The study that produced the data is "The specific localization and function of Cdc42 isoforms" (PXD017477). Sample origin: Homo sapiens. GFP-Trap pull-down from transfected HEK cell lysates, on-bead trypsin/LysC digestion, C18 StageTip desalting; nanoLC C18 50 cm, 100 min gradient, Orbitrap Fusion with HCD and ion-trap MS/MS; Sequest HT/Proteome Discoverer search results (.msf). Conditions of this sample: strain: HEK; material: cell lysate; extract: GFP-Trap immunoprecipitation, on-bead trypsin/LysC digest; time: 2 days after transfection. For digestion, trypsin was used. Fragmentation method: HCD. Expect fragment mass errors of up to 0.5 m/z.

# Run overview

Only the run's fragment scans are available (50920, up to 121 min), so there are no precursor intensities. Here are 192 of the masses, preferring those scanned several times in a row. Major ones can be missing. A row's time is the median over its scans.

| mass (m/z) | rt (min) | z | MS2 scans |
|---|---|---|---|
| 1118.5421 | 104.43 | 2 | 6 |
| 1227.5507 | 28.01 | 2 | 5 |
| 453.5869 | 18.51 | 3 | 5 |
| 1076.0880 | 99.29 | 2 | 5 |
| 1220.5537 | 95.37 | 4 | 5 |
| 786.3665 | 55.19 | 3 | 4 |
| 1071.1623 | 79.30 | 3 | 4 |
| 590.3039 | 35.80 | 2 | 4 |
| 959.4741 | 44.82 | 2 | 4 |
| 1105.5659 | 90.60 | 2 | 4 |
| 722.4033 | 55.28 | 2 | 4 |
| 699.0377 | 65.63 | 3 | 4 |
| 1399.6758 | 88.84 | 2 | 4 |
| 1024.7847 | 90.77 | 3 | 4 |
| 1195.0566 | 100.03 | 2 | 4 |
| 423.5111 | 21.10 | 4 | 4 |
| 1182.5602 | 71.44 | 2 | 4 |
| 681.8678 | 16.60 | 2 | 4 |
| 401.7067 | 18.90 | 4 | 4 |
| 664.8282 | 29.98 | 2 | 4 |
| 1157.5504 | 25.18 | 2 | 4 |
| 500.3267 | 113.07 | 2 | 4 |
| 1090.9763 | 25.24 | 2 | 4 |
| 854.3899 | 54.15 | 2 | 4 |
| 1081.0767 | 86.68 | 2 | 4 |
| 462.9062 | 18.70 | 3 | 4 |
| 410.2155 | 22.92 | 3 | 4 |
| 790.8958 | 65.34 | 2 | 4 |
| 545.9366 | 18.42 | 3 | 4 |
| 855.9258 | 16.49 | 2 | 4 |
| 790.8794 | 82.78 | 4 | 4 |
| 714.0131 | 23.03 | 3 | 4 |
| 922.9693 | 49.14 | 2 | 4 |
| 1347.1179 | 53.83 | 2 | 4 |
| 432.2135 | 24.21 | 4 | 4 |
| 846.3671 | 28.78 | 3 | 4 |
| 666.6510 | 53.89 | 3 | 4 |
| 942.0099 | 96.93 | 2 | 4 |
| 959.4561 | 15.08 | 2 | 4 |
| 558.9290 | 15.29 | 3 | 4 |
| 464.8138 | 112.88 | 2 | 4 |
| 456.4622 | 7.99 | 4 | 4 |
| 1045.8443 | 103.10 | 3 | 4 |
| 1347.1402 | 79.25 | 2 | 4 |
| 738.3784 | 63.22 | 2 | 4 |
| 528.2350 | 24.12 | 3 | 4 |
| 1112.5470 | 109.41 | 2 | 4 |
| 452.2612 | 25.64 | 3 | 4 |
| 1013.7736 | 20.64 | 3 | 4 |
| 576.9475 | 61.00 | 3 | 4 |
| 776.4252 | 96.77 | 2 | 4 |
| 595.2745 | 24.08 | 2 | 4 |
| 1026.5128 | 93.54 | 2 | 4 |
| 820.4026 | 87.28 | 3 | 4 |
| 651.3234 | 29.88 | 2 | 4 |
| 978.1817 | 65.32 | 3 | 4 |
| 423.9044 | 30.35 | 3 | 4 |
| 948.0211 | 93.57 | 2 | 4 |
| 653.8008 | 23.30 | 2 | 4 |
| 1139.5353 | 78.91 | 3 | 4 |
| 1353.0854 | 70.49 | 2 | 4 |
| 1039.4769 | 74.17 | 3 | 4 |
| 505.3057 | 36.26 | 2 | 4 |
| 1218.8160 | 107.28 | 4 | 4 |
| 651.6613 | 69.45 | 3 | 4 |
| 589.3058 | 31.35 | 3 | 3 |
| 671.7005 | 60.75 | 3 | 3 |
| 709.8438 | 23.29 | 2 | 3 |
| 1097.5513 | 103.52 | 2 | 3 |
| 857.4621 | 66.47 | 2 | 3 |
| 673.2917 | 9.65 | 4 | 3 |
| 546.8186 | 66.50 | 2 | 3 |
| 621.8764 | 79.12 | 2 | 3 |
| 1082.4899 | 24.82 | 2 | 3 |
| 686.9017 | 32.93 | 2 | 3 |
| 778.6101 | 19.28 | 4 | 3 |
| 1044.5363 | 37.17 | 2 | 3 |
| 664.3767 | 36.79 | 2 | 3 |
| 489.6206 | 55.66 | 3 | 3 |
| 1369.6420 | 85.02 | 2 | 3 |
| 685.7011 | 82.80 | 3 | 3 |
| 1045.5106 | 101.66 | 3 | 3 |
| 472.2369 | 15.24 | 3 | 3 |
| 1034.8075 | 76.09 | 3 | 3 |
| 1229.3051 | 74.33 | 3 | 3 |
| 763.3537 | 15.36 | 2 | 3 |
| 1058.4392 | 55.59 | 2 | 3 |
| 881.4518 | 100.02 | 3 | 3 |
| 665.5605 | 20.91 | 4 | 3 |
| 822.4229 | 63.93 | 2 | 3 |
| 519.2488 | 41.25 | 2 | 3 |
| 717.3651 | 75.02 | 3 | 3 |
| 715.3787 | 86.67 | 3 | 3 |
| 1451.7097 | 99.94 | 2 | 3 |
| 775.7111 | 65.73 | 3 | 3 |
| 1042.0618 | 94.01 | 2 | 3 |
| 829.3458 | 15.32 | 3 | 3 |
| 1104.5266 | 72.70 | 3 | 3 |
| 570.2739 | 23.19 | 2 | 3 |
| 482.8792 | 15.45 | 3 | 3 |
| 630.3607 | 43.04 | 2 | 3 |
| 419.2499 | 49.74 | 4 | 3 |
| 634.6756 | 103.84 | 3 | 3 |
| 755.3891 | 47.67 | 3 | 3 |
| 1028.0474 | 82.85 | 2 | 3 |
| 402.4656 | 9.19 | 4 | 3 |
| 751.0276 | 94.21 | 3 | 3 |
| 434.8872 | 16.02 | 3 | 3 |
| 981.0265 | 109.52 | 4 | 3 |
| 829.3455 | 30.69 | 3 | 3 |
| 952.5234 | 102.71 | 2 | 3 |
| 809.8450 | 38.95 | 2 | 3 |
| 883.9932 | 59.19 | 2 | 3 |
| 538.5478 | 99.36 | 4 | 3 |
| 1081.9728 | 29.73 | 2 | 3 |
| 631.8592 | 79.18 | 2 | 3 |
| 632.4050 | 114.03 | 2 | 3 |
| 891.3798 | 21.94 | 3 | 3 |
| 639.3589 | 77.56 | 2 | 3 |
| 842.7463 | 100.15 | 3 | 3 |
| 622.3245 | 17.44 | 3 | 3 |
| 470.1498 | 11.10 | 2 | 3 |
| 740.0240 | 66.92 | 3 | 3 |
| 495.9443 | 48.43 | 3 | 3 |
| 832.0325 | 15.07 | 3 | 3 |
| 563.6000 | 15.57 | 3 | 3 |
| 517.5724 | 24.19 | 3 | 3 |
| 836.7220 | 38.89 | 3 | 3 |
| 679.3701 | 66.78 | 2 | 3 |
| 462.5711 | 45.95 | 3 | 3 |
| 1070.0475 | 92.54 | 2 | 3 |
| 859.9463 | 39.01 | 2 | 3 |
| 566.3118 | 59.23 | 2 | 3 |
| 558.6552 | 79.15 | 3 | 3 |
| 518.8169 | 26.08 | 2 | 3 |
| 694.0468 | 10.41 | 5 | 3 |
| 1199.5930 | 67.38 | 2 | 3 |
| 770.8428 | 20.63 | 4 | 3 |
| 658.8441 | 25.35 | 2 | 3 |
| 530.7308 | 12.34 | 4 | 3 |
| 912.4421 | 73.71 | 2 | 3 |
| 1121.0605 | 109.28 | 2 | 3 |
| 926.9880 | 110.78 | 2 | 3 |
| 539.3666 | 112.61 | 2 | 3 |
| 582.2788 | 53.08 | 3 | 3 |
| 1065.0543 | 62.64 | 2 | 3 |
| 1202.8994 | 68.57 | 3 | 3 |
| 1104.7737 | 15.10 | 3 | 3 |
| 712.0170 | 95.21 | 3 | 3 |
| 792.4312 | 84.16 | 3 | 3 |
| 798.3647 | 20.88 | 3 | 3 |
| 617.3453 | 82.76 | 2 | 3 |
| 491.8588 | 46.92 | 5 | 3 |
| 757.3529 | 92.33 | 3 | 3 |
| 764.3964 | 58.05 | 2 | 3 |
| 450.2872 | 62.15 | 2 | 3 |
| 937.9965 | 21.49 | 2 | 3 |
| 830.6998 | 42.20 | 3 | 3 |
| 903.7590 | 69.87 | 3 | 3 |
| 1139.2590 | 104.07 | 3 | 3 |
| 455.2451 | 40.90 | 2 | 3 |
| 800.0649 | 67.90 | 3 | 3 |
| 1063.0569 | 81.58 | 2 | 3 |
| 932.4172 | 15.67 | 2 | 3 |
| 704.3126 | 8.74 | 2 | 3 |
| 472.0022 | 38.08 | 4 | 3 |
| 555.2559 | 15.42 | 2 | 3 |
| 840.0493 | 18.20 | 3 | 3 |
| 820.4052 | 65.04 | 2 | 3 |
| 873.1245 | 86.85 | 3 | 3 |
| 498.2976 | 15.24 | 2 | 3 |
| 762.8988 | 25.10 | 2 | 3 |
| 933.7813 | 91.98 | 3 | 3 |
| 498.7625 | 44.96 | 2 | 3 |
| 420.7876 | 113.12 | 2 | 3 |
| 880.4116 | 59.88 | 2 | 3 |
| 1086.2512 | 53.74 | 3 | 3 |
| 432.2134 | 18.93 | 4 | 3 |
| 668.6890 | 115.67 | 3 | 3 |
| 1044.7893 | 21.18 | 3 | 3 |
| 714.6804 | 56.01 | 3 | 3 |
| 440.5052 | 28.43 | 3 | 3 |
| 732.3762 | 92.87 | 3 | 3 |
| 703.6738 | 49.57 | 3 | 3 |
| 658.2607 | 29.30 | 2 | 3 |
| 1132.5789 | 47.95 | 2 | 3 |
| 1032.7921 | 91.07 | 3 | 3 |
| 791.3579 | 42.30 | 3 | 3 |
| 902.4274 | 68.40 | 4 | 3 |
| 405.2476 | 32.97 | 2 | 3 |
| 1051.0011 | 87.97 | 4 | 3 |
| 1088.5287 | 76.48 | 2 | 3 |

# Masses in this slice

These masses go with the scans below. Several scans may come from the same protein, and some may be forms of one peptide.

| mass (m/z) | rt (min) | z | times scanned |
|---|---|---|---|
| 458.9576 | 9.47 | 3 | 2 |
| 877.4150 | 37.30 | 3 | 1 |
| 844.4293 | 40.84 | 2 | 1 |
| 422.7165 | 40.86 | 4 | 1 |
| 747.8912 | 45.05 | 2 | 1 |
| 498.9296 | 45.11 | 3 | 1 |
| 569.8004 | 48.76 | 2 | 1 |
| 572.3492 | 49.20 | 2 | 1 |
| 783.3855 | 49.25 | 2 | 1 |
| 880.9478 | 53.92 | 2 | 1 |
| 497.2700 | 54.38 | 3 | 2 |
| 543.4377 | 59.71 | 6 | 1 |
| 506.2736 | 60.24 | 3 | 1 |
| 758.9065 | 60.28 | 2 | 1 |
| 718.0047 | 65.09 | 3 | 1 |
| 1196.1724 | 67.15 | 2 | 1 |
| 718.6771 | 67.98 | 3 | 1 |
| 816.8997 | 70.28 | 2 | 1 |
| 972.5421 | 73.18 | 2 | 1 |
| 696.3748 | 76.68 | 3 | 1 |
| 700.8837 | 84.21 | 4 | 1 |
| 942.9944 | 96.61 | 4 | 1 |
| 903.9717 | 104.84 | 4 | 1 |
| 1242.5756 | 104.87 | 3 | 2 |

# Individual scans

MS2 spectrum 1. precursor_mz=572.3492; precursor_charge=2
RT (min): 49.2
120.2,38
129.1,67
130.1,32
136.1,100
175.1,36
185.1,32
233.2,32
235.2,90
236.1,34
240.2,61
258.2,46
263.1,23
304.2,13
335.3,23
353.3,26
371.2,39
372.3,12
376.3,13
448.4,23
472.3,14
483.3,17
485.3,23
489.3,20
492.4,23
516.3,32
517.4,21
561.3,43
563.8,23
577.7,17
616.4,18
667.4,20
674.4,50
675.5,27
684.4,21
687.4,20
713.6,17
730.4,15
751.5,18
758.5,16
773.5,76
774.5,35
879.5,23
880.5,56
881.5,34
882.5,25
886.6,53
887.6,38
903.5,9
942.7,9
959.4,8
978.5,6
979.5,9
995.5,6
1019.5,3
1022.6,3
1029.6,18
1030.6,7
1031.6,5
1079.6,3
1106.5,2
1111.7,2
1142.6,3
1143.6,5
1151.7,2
Likeliest peptide: EKIVILLCGR
Reliability: 90%
Protein: Serine/threonine-protein kinase MRCK beta (CDC42BPB, Q9Y5S2)
Peak labels: 175.1 -> y1, 240.2 -> b2-H2O, 258.2 -> b2, 335.3 -> y3, 353.3 -> b3-H2O, 371.2 -> b3, 372.3 -> b3+i, 448.4 -> y4, 485.3 -> b9^2, 561.3 -> y5, 674.4 -> y6, 675.5 -> y6+i, 773.5 -> y7, 774.5 -> y7+i, 886.6 -> y8, 887.6 -> y8+i

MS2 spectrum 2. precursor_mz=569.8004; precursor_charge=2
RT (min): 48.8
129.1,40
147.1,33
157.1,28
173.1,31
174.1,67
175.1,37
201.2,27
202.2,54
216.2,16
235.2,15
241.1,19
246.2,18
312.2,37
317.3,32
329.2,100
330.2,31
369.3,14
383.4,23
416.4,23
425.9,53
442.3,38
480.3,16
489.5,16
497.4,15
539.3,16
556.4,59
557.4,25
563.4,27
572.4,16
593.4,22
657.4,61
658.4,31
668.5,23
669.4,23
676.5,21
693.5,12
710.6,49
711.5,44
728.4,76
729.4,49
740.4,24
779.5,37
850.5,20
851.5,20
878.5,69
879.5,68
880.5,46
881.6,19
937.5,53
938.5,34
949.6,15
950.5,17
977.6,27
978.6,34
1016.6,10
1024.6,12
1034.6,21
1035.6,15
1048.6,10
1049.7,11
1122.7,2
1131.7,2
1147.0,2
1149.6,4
Likeliest peptide: NSGTCLFVAVK
Reliability: 90%
Protein: Serine/threonine-protein kinase MRCK beta (CDC42BPB, Q9Y5S2)
Peak labels: 129.1 -> y1-H2O, 147.1 -> y1, 174.1 -> a2, 202.2 -> b2, 241.1 -> b3-H2O, 246.2 -> y2, 317.3 -> y3, 416.4 -> y4, 563.4 -> y5, 676.5 -> y6, 779.5 -> y7, 880.5 -> y8, 881.6 -> y8+i, 937.5 -> y9, 938.5 -> y9+i, 1024.6 -> y10

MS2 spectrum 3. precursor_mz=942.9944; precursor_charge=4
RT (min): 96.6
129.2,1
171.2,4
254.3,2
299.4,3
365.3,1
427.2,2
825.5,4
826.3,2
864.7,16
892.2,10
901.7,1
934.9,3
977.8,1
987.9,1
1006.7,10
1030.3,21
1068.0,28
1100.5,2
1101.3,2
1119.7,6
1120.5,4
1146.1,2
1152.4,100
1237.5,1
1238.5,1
Likeliest peptide: STQPGVIASQVLDLRDDEFSVSSVLASDVIHATRR
Reliability: 60%
Also possible: other, 40%
Protein: Serine/threonine-protein kinase MRCK beta (CDC42BPB, Q9Y5S2), if the peptide is right
Peak labels: 171.2 -> b2-H2O, 427.2 -> y7^2, 825.5 -> y22^3, 1100.5 -> y30^3

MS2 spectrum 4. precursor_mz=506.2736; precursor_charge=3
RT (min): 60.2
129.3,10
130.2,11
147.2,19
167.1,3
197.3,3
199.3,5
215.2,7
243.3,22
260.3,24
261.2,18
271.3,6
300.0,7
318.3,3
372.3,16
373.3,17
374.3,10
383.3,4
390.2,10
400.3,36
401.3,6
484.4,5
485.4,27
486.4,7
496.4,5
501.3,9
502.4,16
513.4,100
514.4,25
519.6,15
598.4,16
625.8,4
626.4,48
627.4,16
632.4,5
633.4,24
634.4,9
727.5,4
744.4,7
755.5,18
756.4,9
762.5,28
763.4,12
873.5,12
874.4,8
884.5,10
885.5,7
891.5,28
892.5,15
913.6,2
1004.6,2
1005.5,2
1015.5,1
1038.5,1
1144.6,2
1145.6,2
Likeliest peptide: NRELLEEMEILK
Reliability: 99%
Protein: Serine/threonine-protein kinase MRCK beta (CDC42BPB, Q9Y5S2)
Peak labels: 130.2 -> y1-NH3, 147.2 -> y1, 243.3 -> a2 or y2-NH3, 260.3 -> y2, 271.3 -> b2, 372.3 -> a3, 373.3 -> y3, 383.3 -> b3-NH3, 400.3 -> b3, 401.3 -> b3+i, 484.4 -> y4-H2O, 485.4 -> y4-NH3 or a4, 496.4 -> b4-NH3, 502.4 -> y4, 513.4 -> b4, 514.4 -> b4+i, 598.4 -> a5, 626.4 -> b5, 627.4 -> b5+i, 633.4 -> y5, 634.4 -> y5+i, 744.4 -> y6-H2O, 755.5 -> b6, 756.4 -> b6+i, 762.5 -> y6, 763.4 -> y6+i, 873.5 -> y7-H2O, 874.4 -> y7-H2O+i, 884.5 -> b7, 885.5 -> b7+i, 891.5 -> y7, 892.5 -> y7+i, 1004.6 -> y8, 1015.5 -> b8, 1144.6 -> b9

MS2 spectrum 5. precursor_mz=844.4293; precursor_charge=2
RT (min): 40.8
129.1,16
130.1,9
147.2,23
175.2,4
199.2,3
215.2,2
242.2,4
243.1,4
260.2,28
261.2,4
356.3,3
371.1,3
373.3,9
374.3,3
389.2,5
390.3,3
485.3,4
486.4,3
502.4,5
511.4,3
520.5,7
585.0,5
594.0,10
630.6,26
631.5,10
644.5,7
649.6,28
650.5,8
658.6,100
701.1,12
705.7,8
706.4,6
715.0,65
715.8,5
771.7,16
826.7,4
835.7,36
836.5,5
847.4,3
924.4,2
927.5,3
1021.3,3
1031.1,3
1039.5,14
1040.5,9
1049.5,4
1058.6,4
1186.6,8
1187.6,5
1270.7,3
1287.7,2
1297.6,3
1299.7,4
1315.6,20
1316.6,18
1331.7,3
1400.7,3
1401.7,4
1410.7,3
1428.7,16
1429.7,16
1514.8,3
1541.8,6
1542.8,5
Likeliest peptide: EMQLHREDFEIIK
Reliability: 99%
Protein: Serine/threonine-protein kinase MRCK beta (CDC42BPB, Q9Y5S2)
Peak labels: 129.1 -> y1-H2O, 147.2 -> y1, 242.2 -> y2-H2O, 243.1 -> b2-H2O, 260.2 -> y2, 356.3 -> y3-NH3, 371.1 -> b3-H2O, 373.3 -> y3, 374.3 -> y3+i, 389.2 -> b3, 502.4 -> y4, 594.0 -> y9^2 or b9^2, 649.6 -> y5, 658.6 -> b10^2, 835.7 -> p-H2O^2, 924.4 -> b7, 1039.5 -> b8, 1040.5 -> b8+i, 1049.5 -> y8, 1186.6 -> y9 or b9, 1287.7 -> a10, 1297.6 -> b10-H2O, 1299.7 -> y10, 1315.6 -> b10, 1316.6 -> b10+i, 1400.7 -> a11, 1428.7 -> b11, 1429.7 -> b11+i, 1541.8 -> b12, 1542.8 -> b12+i

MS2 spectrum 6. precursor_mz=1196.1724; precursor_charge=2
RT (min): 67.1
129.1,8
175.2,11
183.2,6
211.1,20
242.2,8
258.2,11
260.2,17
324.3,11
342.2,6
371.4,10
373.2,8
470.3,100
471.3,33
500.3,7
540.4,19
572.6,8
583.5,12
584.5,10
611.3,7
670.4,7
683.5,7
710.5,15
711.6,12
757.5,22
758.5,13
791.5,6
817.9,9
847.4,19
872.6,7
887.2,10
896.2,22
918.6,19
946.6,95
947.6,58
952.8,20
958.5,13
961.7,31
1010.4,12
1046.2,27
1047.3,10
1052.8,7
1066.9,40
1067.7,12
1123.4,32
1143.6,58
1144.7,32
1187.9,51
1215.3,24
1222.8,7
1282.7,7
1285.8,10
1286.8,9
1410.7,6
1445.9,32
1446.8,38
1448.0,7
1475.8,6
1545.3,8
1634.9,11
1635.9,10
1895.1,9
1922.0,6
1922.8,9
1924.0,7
Likeliest peptide: LRNQVVHVPLEAYDSSLPLIK
Reliability: 99%
Protein: Serine/threonine-protein kinase MRCK beta (CDC42BPB, Q9Y5S2)
Peak labels: 129.1 -> y1-H2O, 242.2 -> y2-H2O or a2, 260.2 -> y2, 373.2 -> y3, 470.3 -> y4, 471.3 -> y4+i, 583.5 -> y5, 611.3 -> b5, 670.4 -> y6, 710.5 -> b6, 757.5 -> y7, 758.5 -> y7+i, 817.9 -> b14^2, 847.4 -> b7, 872.6 -> y8, 918.6 -> a8, 946.6 -> b8, 947.6 -> b8+i, 961.7 -> b17^2, 1052.8 -> y19-H2O^2, 1066.9 -> b19^2, 1123.4 -> b20^2, 1285.8 -> b11, 1286.8 -> b11+i, 1445.9 -> y13, 1634.9 -> b14, 1635.9 -> b14+i, 1922.0 -> b17, 1922.8 -> b17+i

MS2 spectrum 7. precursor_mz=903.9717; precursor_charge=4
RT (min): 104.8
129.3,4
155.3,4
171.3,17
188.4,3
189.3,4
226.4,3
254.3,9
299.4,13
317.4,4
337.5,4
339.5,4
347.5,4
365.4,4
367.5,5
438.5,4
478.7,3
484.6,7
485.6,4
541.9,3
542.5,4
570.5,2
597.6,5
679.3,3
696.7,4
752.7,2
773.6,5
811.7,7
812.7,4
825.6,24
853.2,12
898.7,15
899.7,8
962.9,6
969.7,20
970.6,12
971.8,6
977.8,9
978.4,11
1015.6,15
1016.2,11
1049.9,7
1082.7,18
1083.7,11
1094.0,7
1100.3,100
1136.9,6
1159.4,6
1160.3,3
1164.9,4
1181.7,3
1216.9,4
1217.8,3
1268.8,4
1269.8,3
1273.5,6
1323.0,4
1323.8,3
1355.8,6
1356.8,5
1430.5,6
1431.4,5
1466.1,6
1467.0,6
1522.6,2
Likeliest peptide: STQPGVIASQVLDLRDDEFSVSSVLASDVIHATR
Reliability: 99%
Protein: Serine/threonine-protein kinase MRCK beta (CDC42BPB, Q9Y5S2)
Peak labels: 171.3 -> b2-H2O, 189.3 -> b2, 299.4 -> y5^2 or b3-H2O, 317.4 -> b3, 347.5 -> y3, 484.6 -> y4, 570.5 -> b6, 597.6 -> y5, 696.7 -> y6, 898.7 -> y8 or b17^2, 969.7 -> y9 or b10, 977.8 -> y27^3, 1015.6 -> y28^3 or y19-H2O^2, 1082.7 -> y10, 1083.7 -> y10+i, 1159.4 -> y21^2, 1268.8 -> y12, 1269.8 -> y12+i, 1273.5 -> y23^2, 1355.8 -> y13, 1356.8 -> y13+i, 1430.5 -> y26^2, 1466.1 -> y27^2, 1522.6 -> y28^2

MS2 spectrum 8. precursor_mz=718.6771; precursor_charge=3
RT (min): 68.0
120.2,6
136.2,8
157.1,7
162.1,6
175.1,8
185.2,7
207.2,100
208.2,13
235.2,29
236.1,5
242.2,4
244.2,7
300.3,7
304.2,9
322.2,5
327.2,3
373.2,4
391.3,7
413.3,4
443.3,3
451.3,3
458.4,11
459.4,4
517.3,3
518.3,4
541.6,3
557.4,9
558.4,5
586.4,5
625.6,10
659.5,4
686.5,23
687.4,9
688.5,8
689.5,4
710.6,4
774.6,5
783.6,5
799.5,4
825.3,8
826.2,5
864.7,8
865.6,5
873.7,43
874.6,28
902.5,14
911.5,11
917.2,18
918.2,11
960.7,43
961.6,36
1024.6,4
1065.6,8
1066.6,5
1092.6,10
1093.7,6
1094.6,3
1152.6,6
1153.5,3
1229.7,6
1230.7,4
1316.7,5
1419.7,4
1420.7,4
Likeliest peptide: SFSSPTQCSHCTSLMVGLIR
Reliability: 90%
Protein: Serine/threonine-protein kinase MRCK beta (CDC42BPB, Q9Y5S2)
Peak labels: 120.2 -> imm(F), 157.1 -> y1-H2O, 175.1 -> y1, 207.2 -> a2, 235.2 -> b2, 304.2 -> b3-H2O, 322.2 -> b3, 391.3 -> b4-H2O, 458.4 -> y4, 459.4 -> y4+i, 557.4 -> y5, 710.6 -> y13^2, 774.6 -> y14^2, 783.6 -> y7-H2O, 799.5 -> b15^2, 825.3 -> y15^2, 864.7 -> y16-H2O^2, 873.7 -> y16^2, 917.2 -> y17^2, 960.7 -> y18^2, 1092.6 -> y10, 1093.7 -> y10+i, 1229.7 -> y11, 1230.7 -> y11+i, 1316.7 -> y12, 1419.7 -> y13, 1420.7 -> y13+i

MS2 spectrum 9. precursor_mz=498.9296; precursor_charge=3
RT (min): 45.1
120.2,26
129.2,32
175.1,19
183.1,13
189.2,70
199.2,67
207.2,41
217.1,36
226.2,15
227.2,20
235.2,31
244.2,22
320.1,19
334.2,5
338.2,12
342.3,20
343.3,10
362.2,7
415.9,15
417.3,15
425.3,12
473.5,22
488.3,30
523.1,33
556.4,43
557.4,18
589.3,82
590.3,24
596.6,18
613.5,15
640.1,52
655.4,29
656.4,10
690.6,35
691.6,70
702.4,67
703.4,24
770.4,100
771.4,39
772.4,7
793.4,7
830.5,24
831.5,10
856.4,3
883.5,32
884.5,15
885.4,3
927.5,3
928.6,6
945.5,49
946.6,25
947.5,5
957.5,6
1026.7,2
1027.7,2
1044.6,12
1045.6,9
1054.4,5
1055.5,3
Likeliest peptide: LCSFVDKLTAQNR
Reliability: 90%
Protein: Serine/threonine-protein kinase MRCK beta (CDC42BPB, Q9Y5S2)
Peak labels: 120.2 -> imm(F), 175.1 -> y1, 189.2 -> a2, 217.1 -> b2, 226.2 -> b4^2, 415.9 -> y7^2, 417.3 -> y3, 473.5 -> y8^2, 488.3 -> y4, 523.1 -> y9^2, 589.3 -> y5, 590.3 -> y5+i, 596.6 -> y10^2, 640.1 -> y11^2, 691.6 -> y12^2, 702.4 -> y6, 703.4 -> y6+i, 793.4 -> b7, 830.5 -> y7, 831.5 -> y7+i, 927.5 -> y8-H2O, 928.6 -> y8-NH3, 945.5 -> y8, 946.6 -> y8+i, 1026.7 -> y9-H2O, 1044.6 -> y9, 1045.6 -> y9+i

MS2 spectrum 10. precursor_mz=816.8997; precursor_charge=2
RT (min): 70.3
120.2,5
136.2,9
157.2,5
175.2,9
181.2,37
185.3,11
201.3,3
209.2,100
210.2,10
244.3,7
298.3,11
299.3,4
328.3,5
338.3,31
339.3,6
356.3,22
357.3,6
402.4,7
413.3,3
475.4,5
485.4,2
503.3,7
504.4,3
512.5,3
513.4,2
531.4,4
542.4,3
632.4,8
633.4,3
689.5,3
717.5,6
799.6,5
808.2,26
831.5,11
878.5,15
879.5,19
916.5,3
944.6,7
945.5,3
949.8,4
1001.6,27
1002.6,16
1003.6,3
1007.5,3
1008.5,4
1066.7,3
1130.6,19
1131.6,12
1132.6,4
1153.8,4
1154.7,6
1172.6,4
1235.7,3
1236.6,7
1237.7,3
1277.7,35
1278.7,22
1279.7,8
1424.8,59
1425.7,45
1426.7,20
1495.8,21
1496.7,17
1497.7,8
Likeliest peptide: HAFFEGLNWENIR
Reliability: 99%
Protein: Serine/threonine-protein kinase MRCK beta (CDC42BPB, Q9Y5S2)
Peak labels: 120.2 -> imm(F), 157.2 -> y1-H2O, 175.2 -> y1, 181.2 -> a2, 209.2 -> b2, 328.3 -> a3, 338.3 -> b3-H2O, 356.3 -> b3, 357.3 -> b3+i, 402.4 -> y3, 475.4 -> a4, 485.4 -> b4-H2O, 503.3 -> b4, 504.4 -> b4+i, 531.4 -> y4, 632.4 -> b5, 633.4 -> b5+i, 689.5 -> b6, 717.5 -> y5, 808.2 -> p-H2O^2, 831.5 -> y6, 916.5 -> b8, 944.6 -> y7, 945.5 -> y7+i, 1001.6 -> y8, 1002.6 -> y8+i, 1130.6 -> y9, 1131.6 -> y9+i, 1277.7 -> y10, 1278.7 -> y10+i, 1424.8 -> y11, 1425.7 -> y11+i, 1495.8 -> y12, 1496.7 -> y12+i

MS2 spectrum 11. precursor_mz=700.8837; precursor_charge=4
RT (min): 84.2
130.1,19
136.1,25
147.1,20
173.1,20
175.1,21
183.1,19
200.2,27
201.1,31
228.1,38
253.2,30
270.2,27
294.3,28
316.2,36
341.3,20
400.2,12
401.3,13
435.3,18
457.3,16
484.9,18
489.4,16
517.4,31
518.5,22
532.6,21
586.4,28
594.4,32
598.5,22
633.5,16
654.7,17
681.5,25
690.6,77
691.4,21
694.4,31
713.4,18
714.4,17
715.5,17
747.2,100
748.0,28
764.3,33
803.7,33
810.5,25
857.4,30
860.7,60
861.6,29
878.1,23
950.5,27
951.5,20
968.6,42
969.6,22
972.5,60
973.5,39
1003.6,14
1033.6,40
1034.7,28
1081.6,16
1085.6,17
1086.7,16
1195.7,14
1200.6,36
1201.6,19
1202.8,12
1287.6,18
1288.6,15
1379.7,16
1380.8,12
Likeliest peptide: IRPLNSEGTLNLLNCEPPRLIYFK
Reliability: 90%
Protein: Serine/threonine-protein kinase MRCK beta (CDC42BPB, Q9Y5S2)
Peak labels: 130.1 -> y1-NH3, 136.1 -> imm(Y), 147.1 -> y1, 253.2 -> b2-NH3, 270.2 -> b2, 294.3 -> y2, 341.3 -> b6^2, 457.3 -> y3, 484.9 -> b9^2, 517.4 -> y8^2, 594.4 -> b5, 598.5 -> b11^2, 633.5 -> y10^2, 681.5 -> b6, 690.6 -> y11^2, 747.2 -> y12^2, 803.7 -> y13^2, 810.5 -> b7, 860.7 -> y14^2, 950.5 -> b9-H2O, 951.5 -> b9-H2O+i, 968.6 -> b9, 969.6 -> b9+i, 972.5 -> b18-H2O^2, 1033.6 -> y8, 1034.7 -> y8+i, 1081.6 -> b10, 1195.7 -> b11, 1379.7 -> y11, 1380.8 -> y11+i

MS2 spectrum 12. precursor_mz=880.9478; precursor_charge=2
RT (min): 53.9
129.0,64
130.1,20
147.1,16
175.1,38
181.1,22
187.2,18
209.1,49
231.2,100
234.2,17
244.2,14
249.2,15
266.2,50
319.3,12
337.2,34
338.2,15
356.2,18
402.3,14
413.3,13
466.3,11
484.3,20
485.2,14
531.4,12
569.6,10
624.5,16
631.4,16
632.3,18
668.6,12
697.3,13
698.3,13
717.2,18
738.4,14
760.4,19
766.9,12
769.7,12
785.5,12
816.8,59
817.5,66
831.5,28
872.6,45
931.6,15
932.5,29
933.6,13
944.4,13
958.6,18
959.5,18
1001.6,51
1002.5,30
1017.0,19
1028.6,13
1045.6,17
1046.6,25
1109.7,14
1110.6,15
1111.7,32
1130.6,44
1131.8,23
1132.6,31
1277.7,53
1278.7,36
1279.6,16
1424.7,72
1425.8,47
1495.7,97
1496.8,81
Relative to scan 10, this peptide measures about 128.10 Da heavier. The peaks in common include scan 10's y4, y6, y7, y8, y9, y10, y11 and y12. Moved by the same mass: that scan's b2 to 337.2 (b3 here), b3 to 484.3 (b4 here), b4 to 631.4 (b5 here), b5 to 760.4 (b6 here), b6 to 817.5 (b7 here).
Likeliest peptide: KHAFFEGLNWENIR
Reliability: 99%
Protein: Serine/threonine-protein kinase MRCK beta (CDC42BPB, Q9Y5S2)
Peak labels: 175.1 -> y1, 249.2 -> b2-NH3, 266.2 -> b2, 319.3 -> b3-H2O, 337.2 -> b3, 402.3 -> y3, 466.3 -> b4-H2O, 484.3 -> b4, 531.4 -> y4, 631.4 -> b5, 760.4 -> b6, 816.8 -> y13^2, 817.5 -> b7, 831.5 -> y6, 944.4 -> y7, 1001.6 -> y8, 1002.5 -> y8+i, 1130.6 -> y9, 1131.8 -> y9+i, 1277.7 -> y10, 1278.7 -> y10+i, 1424.7 -> y11, 1425.8 -> y11+i, 1495.7 -> y12, 1496.8 -> y12+i

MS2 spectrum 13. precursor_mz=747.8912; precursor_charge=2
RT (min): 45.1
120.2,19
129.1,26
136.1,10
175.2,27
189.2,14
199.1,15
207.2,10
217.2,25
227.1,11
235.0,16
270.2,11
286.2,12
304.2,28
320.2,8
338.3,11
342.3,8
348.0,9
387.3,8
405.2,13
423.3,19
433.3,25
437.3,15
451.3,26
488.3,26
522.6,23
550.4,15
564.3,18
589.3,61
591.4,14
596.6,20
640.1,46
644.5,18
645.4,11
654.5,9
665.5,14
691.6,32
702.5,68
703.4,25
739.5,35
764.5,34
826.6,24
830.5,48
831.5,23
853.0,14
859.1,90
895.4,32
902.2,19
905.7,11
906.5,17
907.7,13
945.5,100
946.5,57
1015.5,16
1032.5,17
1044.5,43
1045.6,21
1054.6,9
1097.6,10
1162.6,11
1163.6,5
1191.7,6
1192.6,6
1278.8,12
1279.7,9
Same neutral mass as scan 9, at another charge and at about the same time. Shared peaks include that scan's y5, y6, y7, y8, y9, y10^2, y11^2 and y12^2.
Likeliest peptide: LCSFVDKLTAQNR
Reliability: 90%
Protein: Serine/threonine-protein kinase MRCK beta (CDC42BPB, Q9Y5S2)
Peak labels: 120.2 -> imm(F), 175.2 -> y1, 189.2 -> a2, 199.1 -> b2-H2O, 217.2 -> b2, 286.2 -> b3-H2O, 304.2 -> b3, 423.3 -> a4, 433.3 -> b4-H2O, 451.3 -> b4, 488.3 -> y4, 550.4 -> b5, 589.3 -> y5, 596.6 -> y10^2, 640.1 -> y11^2, 665.5 -> b6, 691.6 -> y12^2, 702.5 -> y6, 703.4 -> y6+i, 830.5 -> y7, 831.5 -> y7+i, 906.5 -> b8, 945.5 -> y8, 946.5 -> y8+i, 1044.5 -> y9, 1045.6 -> y9+i, 1191.7 -> y10, 1278.8 -> y11, 1279.7 -> y11+i

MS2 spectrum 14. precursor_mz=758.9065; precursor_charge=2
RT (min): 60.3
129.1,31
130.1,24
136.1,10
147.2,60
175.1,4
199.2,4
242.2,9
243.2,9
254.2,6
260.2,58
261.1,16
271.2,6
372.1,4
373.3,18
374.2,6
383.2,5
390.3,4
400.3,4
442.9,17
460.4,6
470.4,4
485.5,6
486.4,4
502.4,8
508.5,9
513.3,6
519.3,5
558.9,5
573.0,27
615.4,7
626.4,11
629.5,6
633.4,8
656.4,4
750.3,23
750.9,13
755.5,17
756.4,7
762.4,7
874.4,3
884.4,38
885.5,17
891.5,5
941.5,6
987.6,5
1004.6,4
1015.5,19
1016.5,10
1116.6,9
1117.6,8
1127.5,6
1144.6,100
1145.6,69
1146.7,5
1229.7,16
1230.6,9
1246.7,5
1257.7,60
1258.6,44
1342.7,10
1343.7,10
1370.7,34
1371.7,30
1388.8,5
Same neutral mass as scan 4, in a different charge state and at about the same time. Recurring here: scan 4's y1, y2, y3, y4, y5, y6, y7 and y8.
Likeliest peptide: NRELLEEMEILK
Reliability: 99%
Protein: Serine/threonine-protein kinase MRCK beta (CDC42BPB, Q9Y5S2)
Peak labels: 129.1 -> y1-H2O, 147.2 -> y1, 242.2 -> y2-H2O, 254.2 -> b2-NH3, 260.2 -> y2, 271.2 -> b2, 373.3 -> y3, 374.2 -> y3+i, 383.2 -> b3-NH3, 400.3 -> b3, 442.9 -> b7^2, 502.4 -> y4, 508.5 -> b8^2, 513.3 -> b4, 573.0 -> b9^2, 615.4 -> y5-H2O, 626.4 -> b5, 629.5 -> b10^2, 633.4 -> y5, 750.3 -> p-H2O^2, 755.5 -> b6, 756.4 -> b6+i, 762.4 -> y6, 874.4 -> y7-NH3, 884.4 -> b7, 885.5 -> b7+i, 891.5 -> y7, 1004.6 -> y8, 1015.5 -> b8, 1016.5 -> b8+i, 1116.6 -> a9, 1117.6 -> y9, 1127.5 -> b9-NH3, 1144.6 -> b9, 1145.6 -> b9+i, 1229.7 -> y10-NH3 or a10, 1246.7 -> y10, 1257.7 -> b10, 1258.6 -> b10+i, 1342.7 -> a11, 1370.7 -> b11, 1371.7 -> b11+i

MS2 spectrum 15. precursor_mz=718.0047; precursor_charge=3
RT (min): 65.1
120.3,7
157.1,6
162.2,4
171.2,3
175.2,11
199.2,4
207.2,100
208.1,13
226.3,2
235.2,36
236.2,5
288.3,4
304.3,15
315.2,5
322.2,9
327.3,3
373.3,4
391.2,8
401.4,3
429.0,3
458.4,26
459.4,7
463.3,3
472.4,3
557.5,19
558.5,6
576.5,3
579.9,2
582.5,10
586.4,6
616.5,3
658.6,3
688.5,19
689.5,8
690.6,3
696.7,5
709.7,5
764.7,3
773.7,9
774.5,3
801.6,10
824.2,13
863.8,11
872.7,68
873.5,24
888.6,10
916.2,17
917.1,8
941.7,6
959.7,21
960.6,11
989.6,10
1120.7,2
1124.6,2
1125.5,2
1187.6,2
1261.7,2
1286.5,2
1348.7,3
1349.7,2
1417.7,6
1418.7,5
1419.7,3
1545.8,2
Likeliest peptide: SFSSPTQCSH[+15.9949]CT[-18.0106]SLMVGLIR
Reliability: 30%
Also possible: other, 70%
Protein: Serine/threonine-protein kinase MRCK beta (CDC42BPB, Q9Y5S2), if the peptide is right
Peak labels: 120.3 -> imm(F), 157.1 -> y1-H2O, 175.2 -> y1, 207.2 -> a2, 235.2 -> b2, 288.3 -> y2, 304.3 -> b3-H2O or b6^2, 322.2 -> b3, 391.2 -> b4-H2O, 401.4 -> y3, 458.4 -> y4, 459.4 -> y4+i, 557.5 -> y5, 558.5 -> y5+i, 582.5 -> b11-H2O^2, 688.5 -> y6, 689.5 -> y6+i, 709.7 -> y13^2, 773.7 -> y14^2, 801.6 -> y7, 824.2 -> y15^2, 863.8 -> y16-H2O^2, 872.7 -> y16^2, 888.6 -> y8, 916.2 -> y17^2, 959.7 -> y18^2, 989.6 -> b19^2, 1417.7 -> y13, 1418.7 -> y13+i, 1545.8 -> y14

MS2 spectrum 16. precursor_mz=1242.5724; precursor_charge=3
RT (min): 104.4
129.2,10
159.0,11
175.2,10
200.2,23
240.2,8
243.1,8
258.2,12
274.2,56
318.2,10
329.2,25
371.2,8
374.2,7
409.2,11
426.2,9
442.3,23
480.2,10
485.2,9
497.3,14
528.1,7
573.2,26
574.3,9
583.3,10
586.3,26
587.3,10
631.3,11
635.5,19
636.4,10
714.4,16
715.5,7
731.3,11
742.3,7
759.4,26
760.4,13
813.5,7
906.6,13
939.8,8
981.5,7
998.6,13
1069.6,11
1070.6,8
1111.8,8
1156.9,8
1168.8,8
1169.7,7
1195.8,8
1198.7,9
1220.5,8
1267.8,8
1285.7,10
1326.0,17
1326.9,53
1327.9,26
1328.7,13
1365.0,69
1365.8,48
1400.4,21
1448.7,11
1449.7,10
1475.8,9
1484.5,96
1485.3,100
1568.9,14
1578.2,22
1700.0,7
Likeliest peptide: AQELMWPAAPVACSCSPT[-18.0106]H[+15.9949]VTVYSEYGVDVFDVR
Reliability: 20%
Also possible: AQELMWPAAP[+15.9949]VACSCSPT[-18.0106]HVTVYSEYGVDVFDVR, 10%; AQELMWPAAPVACSCSP[+15.9949]T[-18.0106]HVTVYSEYGVDVFDVR, 5%; other, 65%
These differ only in where the modification sits.
Protein: Serine/threonine-protein kinase MRCK beta (CDC42BPB, Q9Y5S2), if the peptide is right
Peak labels, taking the likeliest candidate: 159.0 -> imm(W), 175.2 -> y1, 200.2 -> b2, 274.2 -> y2, 318.2 -> y5^2, 329.2 -> b3, 371.2 -> y3-H2O, 442.3 -> b4, 573.2 -> b5, 574.3 -> b5+i, 635.5 -> y5, 636.4 -> y5+i, 742.3 -> b6-NH3, 759.4 -> b6, 760.4 -> b6+i, 906.6 -> y8, 998.6 -> b9, 1069.6 -> y9, 1070.6 -> y9+i, 1198.7 -> y10, 1285.7 -> y11, 1365.0 -> y25^2, 1400.4 -> y26^2, 1448.7 -> y12, 1449.7 -> y12+i, 1484.5 -> y28^2

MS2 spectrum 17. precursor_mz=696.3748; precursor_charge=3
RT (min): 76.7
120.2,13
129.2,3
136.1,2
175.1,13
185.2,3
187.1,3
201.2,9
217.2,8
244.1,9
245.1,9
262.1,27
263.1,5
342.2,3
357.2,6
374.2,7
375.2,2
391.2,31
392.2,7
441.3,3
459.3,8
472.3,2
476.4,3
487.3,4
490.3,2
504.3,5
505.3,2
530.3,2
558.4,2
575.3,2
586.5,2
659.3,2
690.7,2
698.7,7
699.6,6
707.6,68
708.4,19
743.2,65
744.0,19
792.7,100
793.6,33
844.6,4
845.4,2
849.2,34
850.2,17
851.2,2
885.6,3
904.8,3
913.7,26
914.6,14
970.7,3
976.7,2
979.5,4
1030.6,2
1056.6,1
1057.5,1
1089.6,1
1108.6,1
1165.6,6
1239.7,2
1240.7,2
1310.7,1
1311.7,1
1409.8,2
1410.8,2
Likeliest peptide: FNEIVAPGSVQCLAVLRDR
Reliability: 90%
Protein: Serine/threonine-protein kinase MRCK beta (CDC42BPB, Q9Y5S2)
Peak labels: 120.2 -> imm(F), 175.1 -> y1, 244.1 -> b2-H2O, 245.1 -> b2-NH3, 262.1 -> b2, 374.2 -> b3-NH3, 375.2 -> b3-NH3+i, 391.2 -> b3, 392.2 -> b3+i, 476.4 -> a4, 487.3 -> b4-NH3, 504.3 -> b4, 505.3 -> b4+i, 690.7 -> p-H2O^3, 707.6 -> y13^2, 743.2 -> y14^2, 792.7 -> y15^2, 849.2 -> y16^2, 913.7 -> y17^2, 970.7 -> y18^2

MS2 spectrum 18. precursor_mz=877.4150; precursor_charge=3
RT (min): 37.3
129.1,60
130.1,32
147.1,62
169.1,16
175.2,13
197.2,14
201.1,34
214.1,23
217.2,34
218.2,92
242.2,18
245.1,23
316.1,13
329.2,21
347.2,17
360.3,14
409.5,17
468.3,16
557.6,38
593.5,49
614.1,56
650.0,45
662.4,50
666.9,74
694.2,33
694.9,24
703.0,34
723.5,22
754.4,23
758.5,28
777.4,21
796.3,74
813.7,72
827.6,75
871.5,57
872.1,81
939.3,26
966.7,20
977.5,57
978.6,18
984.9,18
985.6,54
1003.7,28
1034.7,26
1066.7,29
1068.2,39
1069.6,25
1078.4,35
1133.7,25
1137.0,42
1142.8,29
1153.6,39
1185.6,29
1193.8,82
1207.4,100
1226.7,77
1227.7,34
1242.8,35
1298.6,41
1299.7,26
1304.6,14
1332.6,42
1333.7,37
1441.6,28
Likeliest peptide: IMNHEERFQFPSHVTDVSEEAK
Reliability: 99%
Protein: Serine/threonine-protein kinase MRCK beta (CDC42BPB, Q9Y5S2)
Peak labels: 129.1 -> y1-H2O, 147.1 -> y1, 217.2 -> a2, 218.2 -> y2, 245.1 -> b2, 329.2 -> y3-H2O, 347.2 -> y3, 468.3 -> a4, 593.5 -> b9^2, 650.0 -> y12^2, 662.4 -> y6, 666.9 -> b10^2, 723.5 -> y13^2, 754.4 -> b6, 777.4 -> y7, 796.3 -> y20^3, 827.6 -> b13^2, 871.5 -> p-H2O^3, 939.3 -> y16^2, 977.5 -> y9, 978.6 -> y9+i, 984.9 -> b16^2, 1003.7 -> y17^2, 1034.7 -> b17^2, 1068.2 -> y18^2, 1078.4 -> b18^2, 1133.7 -> b19-H2O^2, 1137.0 -> y19^2, 1142.8 -> b19^2, 1185.6 -> b9, 1193.8 -> y20^2, 1207.4 -> b20^2, 1242.8 -> b21^2, 1298.6 -> y12, 1299.7 -> y12+i, 1304.6 -> a10, 1332.6 -> b10, 1333.7 -> b10+i

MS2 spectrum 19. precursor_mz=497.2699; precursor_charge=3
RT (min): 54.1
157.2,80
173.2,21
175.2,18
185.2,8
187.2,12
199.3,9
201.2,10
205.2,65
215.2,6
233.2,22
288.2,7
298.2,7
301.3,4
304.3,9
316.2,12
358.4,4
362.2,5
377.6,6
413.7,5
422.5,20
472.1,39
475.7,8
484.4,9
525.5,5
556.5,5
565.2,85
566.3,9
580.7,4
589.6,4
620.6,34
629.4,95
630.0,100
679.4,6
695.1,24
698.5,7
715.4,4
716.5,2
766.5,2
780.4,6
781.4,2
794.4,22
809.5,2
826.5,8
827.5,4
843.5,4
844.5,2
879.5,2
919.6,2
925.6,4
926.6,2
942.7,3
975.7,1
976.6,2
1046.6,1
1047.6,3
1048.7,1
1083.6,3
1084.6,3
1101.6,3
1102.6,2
Likeliest peptide: TMEWVQTIGLRR
Reliability: 99%
Protein: Serine/threonine-protein kinase MRCK beta (CDC42BPB, Q9Y5S2)
Peak labels: 157.2 -> y1-H2O, 175.2 -> y1, 205.2 -> a2, 215.2 -> b2-H2O, 233.2 -> b2, 358.4 -> y6^2, 362.2 -> b3, 422.5 -> y7^2, 472.1 -> y8^2, 484.4 -> y4-NH3, 565.2 -> y9^2, 620.6 -> y10-H2O^2, 629.4 -> y10^2, 695.1 -> y11^2, 698.5 -> y6-NH3, 715.4 -> y6, 716.5 -> y6+i, 826.5 -> y7-NH3, 827.5 -> y7-NH3+i, 843.5 -> y7, 844.5 -> y7+i, 925.6 -> y8-NH3, 926.6 -> y8-NH3+i, 942.7 -> y8, 1046.6 -> b9

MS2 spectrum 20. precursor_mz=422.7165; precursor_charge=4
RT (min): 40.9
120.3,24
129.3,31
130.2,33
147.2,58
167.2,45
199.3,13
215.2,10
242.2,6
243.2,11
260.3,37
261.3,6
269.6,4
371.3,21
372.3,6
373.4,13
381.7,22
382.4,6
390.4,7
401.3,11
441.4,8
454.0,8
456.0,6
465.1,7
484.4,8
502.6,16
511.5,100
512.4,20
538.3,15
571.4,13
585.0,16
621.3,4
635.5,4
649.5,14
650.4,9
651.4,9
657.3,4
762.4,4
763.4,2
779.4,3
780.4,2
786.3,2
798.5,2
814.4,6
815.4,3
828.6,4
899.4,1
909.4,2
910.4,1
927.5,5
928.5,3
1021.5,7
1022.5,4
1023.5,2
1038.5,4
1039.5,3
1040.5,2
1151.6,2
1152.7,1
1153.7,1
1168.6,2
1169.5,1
Same neutral mass as scan 5, in a different charge state and at about the same time. Recurring here: that scan's y1, y2, y3 and y5.
Likeliest peptide: EMQLHREDFEIIK
Reliability: 99%
Protein: Serine/threonine-protein kinase MRCK beta (CDC42BPB, Q9Y5S2)
Peak labels: 120.3 -> imm(F), 129.3 -> y1-H2O, 147.2 -> y1, 242.2 -> y2-H2O, 243.2 -> b2-H2O or y2-NH3, 260.3 -> y2, 371.3 -> b3-H2O, 372.3 -> b3-H2O+i, 373.4 -> y3, 454.0 -> b7-H2O^2, 484.4 -> y4-H2O, 511.5 -> b8-H2O^2, 585.0 -> b9-H2O^2 or y9-H2O^2, 621.3 -> b5-H2O, 649.5 -> y5, 1021.5 -> b8-H2O

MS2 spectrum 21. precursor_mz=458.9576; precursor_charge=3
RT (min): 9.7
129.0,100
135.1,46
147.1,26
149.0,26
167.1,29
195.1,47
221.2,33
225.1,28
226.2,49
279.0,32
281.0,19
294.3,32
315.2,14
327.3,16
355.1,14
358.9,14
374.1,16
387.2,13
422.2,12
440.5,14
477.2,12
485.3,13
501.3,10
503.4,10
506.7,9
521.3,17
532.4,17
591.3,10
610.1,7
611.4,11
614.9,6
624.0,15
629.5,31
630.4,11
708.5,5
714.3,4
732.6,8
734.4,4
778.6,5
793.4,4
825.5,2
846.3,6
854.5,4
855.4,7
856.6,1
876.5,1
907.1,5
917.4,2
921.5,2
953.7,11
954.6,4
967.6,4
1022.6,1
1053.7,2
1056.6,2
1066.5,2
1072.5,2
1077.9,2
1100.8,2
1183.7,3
Likeliest peptide: GHVKVPKPTGVKK
Reliability: 99%
Protein: Serine/threonine-protein kinase MRCK beta (CDC42BPB, Q9Y5S2)
Peak labels: 129.0 -> y1-H2O, 147.1 -> y1, 167.1 -> a2, 195.1 -> b2, 294.3 -> b3, 315.2 -> y6^2, 374.1 -> y3 or b7^2, 422.2 -> b4 or b8^2, 477.2 -> y9^2, 501.3 -> b10^2, 503.4 -> b5-H2O, 521.3 -> b5, 532.4 -> y5, 591.3 -> y11^2, 611.4 -> y6-H2O, 614.9 -> b12^2, 629.5 -> y6, 630.4 -> y6+i, 854.5 -> y8, 953.7 -> y9, 954.6 -> y9+i, 1100.8 -> b11

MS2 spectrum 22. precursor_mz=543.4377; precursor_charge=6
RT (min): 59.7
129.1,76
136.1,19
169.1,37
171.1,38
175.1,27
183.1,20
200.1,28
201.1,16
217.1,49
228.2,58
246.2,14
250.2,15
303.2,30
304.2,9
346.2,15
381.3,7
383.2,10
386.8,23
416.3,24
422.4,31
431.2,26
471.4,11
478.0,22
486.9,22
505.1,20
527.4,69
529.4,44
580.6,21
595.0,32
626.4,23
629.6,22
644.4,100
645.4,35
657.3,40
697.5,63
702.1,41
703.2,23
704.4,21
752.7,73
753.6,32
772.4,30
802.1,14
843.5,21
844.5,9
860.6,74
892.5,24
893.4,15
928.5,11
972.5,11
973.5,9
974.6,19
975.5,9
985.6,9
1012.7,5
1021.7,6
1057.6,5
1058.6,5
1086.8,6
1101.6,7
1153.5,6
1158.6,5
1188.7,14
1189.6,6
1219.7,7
Against scan 18, this peptide measures about 625.36 Da heavier. Shifted by that mass: that scan's y1 to 772.4 (y6 here), y2 to 843.5 (y7 here), y3 to 972.5 (y8 here).
Likeliest peptide: IMNHEERFQFPSHVTDVSEEAKDLIQR
Reliability: 99%
Protein: Serine/threonine-protein kinase MRCK beta (CDC42BPB, Q9Y5S2)
Peak labels: 175.1 -> y1, 217.1 -> a2, 303.2 -> y2, 386.8 -> y6^2, 416.3 -> y3, 422.4 -> y7^2, 486.9 -> y8^2, 529.4 -> y4, 595.0 -> y10^2, 626.4 -> y5-H2O, 644.4 -> y5, 645.4 -> y5+i, 657.3 -> b16^3, 702.1 -> y12^2, 752.7 -> y13^2, 772.4 -> y6, 802.1 -> y14^2, 843.5 -> y7, 844.5 -> y7+i, 892.5 -> b7-H2O, 972.5 -> y8, 1057.6 -> b8, 1101.6 -> y9, 1188.7 -> y10, 1189.6 -> y10+i

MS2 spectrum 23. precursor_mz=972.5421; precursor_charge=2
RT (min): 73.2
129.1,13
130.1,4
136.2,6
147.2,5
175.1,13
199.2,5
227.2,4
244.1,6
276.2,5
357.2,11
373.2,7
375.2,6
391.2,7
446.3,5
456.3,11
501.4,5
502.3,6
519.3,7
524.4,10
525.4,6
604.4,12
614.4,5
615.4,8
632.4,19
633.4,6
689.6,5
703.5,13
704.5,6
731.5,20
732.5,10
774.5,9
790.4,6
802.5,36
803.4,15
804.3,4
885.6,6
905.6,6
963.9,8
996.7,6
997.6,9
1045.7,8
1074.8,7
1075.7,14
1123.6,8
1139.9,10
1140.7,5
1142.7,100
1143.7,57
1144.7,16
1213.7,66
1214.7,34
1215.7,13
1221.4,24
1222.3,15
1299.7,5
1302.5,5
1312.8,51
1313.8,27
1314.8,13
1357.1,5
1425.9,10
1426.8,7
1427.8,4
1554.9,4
Likeliest peptide: KFNEIVAPGSVQCLAVLR
Reliability: 90%
Protein: Serine/threonine-protein kinase MRCK beta (CDC42BPB, Q9Y5S2)
Peak labels: 175.1 -> y1, 276.2 -> b2, 373.2 -> b3-NH3, 501.4 -> b4-H2O, 502.3 -> b4-NH3, 519.3 -> b4, 604.4 -> a5, 614.4 -> b5-H2O, 615.4 -> b5-NH3, 632.4 -> b5, 633.4 -> b5+i, 703.5 -> a6, 731.5 -> b6, 732.5 -> b6+i, 774.5 -> a7, 802.5 -> y7 or b7, 885.6 -> b17^2, 1045.7 -> y10, 1142.7 -> y11, 1143.7 -> y11+i, 1213.7 -> y12, 1214.7 -> y12+i, 1312.8 -> y13, 1313.8 -> y13+i, 1425.9 -> y14, 1426.8 -> y14+i, 1554.9 -> y15

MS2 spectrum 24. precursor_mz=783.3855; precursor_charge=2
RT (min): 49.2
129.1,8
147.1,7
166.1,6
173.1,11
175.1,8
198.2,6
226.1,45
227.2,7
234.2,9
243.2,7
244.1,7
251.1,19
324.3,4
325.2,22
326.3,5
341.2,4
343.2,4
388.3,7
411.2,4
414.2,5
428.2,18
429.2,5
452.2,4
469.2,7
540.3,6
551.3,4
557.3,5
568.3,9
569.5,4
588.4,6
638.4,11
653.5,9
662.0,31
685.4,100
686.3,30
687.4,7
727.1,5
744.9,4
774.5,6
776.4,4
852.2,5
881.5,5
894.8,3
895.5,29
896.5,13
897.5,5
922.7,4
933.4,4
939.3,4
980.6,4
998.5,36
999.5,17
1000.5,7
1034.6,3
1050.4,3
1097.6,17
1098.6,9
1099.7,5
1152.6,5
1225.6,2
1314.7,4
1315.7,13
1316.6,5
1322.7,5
Likeliest peptide: DGAPQVCPIPPEQSK
Reliability: 90%
Protein: Serine/threonine-protein kinase MRCK beta (CDC42BPB, Q9Y5S2)
Peak labels: 129.1 -> y1-H2O, 147.1 -> y1, 173.1 -> b2, 226.1 -> b3-H2O, 234.2 -> y2, 244.1 -> b3, 341.2 -> b4, 452.2 -> b5-NH3, 469.2 -> b5, 551.3 -> b6-NH3, 568.3 -> b6, 588.4 -> y5, 662.0 -> y12^2, 685.4 -> y6, 686.3 -> y6+i, 774.5 -> p-H2O^2, 881.5 -> b9, 895.5 -> y8, 896.5 -> y8+i, 980.6 -> y9-H2O, 998.5 -> y9, 999.5 -> y9+i, 1097.6 -> y10, 1098.6 -> y10+i, 1225.6 -> y11, 1314.7 -> b13-H2O, 1315.7 -> b13-NH3, 1316.6 -> b13-NH3+i, 1322.7 -> y12

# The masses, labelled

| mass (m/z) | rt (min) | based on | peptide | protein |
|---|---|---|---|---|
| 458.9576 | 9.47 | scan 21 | GHVKVPKPTGVKK | CDC42BPB |
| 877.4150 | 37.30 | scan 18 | IMNHEERFQFPSHVTDVSEEAK | CDC42BPB |
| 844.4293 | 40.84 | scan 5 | EMQLHREDFEIIK | CDC42BPB |
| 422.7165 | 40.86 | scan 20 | EMQLHREDFEIIK | CDC42BPB |
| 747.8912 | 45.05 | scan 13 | LCSFVDKLTAQNR | CDC42BPB |
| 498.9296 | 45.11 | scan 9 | LCSFVDKLTAQNR | CDC42BPB |
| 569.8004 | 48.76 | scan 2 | NSGTCLFVAVK | CDC42BPB |
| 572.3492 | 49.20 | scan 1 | EKIVILLCGR | CDC42BPB |
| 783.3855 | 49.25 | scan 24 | DGAPQVCPIPPEQSK | CDC42BPB |
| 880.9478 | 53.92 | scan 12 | KHAFFEGLNWENIR | CDC42BPB |
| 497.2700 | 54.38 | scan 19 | TMEWVQTIGLRR | CDC42BPB |
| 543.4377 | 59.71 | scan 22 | IMNHEERFQFPSHVTDVSEEAKDLIQR | CDC42BPB |
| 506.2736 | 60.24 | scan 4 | NRELLEEMEILK | CDC42BPB |
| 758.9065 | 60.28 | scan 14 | NRELLEEMEILK | CDC42BPB |
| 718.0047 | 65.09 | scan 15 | SFSSPTQCSH[+15.9949]CT[-18.0106]SLMVGLIR (only a guess) | CDC42BPB, if the peptide is right |
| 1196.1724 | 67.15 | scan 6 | LRNQVVHVPLEAYDSSLPLIK | CDC42BPB |
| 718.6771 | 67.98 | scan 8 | SFSSPTQCSHCTSLMVGLIR | CDC42BPB |
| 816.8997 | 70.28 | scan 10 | HAFFEGLNWENIR | CDC42BPB |
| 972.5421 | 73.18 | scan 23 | KFNEIVAPGSVQCLAVLR | CDC42BPB |
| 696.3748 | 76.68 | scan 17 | FNEIVAPGSVQCLAVLRDR | CDC42BPB |
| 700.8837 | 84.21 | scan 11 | IRPLNSEGTLNLLNCEPPRLIYFK | CDC42BPB |
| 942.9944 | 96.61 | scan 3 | STQPGVIASQVLDLRDDEFSVSSVLASDVIHATRR (uncertain) | CDC42BPB, if the peptide is right |
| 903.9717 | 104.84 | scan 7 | STQPGVIASQVLDLRDDEFSVSSVLASDVIHATR | CDC42BPB |
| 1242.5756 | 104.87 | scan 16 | AQELMWPAAPVACSCSPT[-18.0106]H[+15.9949]VTVYSEYGVDVFDVR (only a guess) | CDC42BPB, if the peptide is right |

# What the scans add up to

- Scans 1, 2, 4, 5, 6, 7, 8, 9, 10, 11, 12, 13, 14, 17, 18, 19, 20, 21, 22, 23 and 24: 18 peptides of Serine/threonine-protein kinase MRCK beta (CDC42BPB, Q9Y5S2). These scans cover residues 68-80, 293-319, 338-351, 783-795, 918-929, 1032-1051, 1069-1083, 1100-1112, 1136-1169, 1221-1241, 1290-1299, 1339-1349, 1366-1385 and 1491-1526 of its 1711 residues. Scans 3, 15 and 16 may belong here too.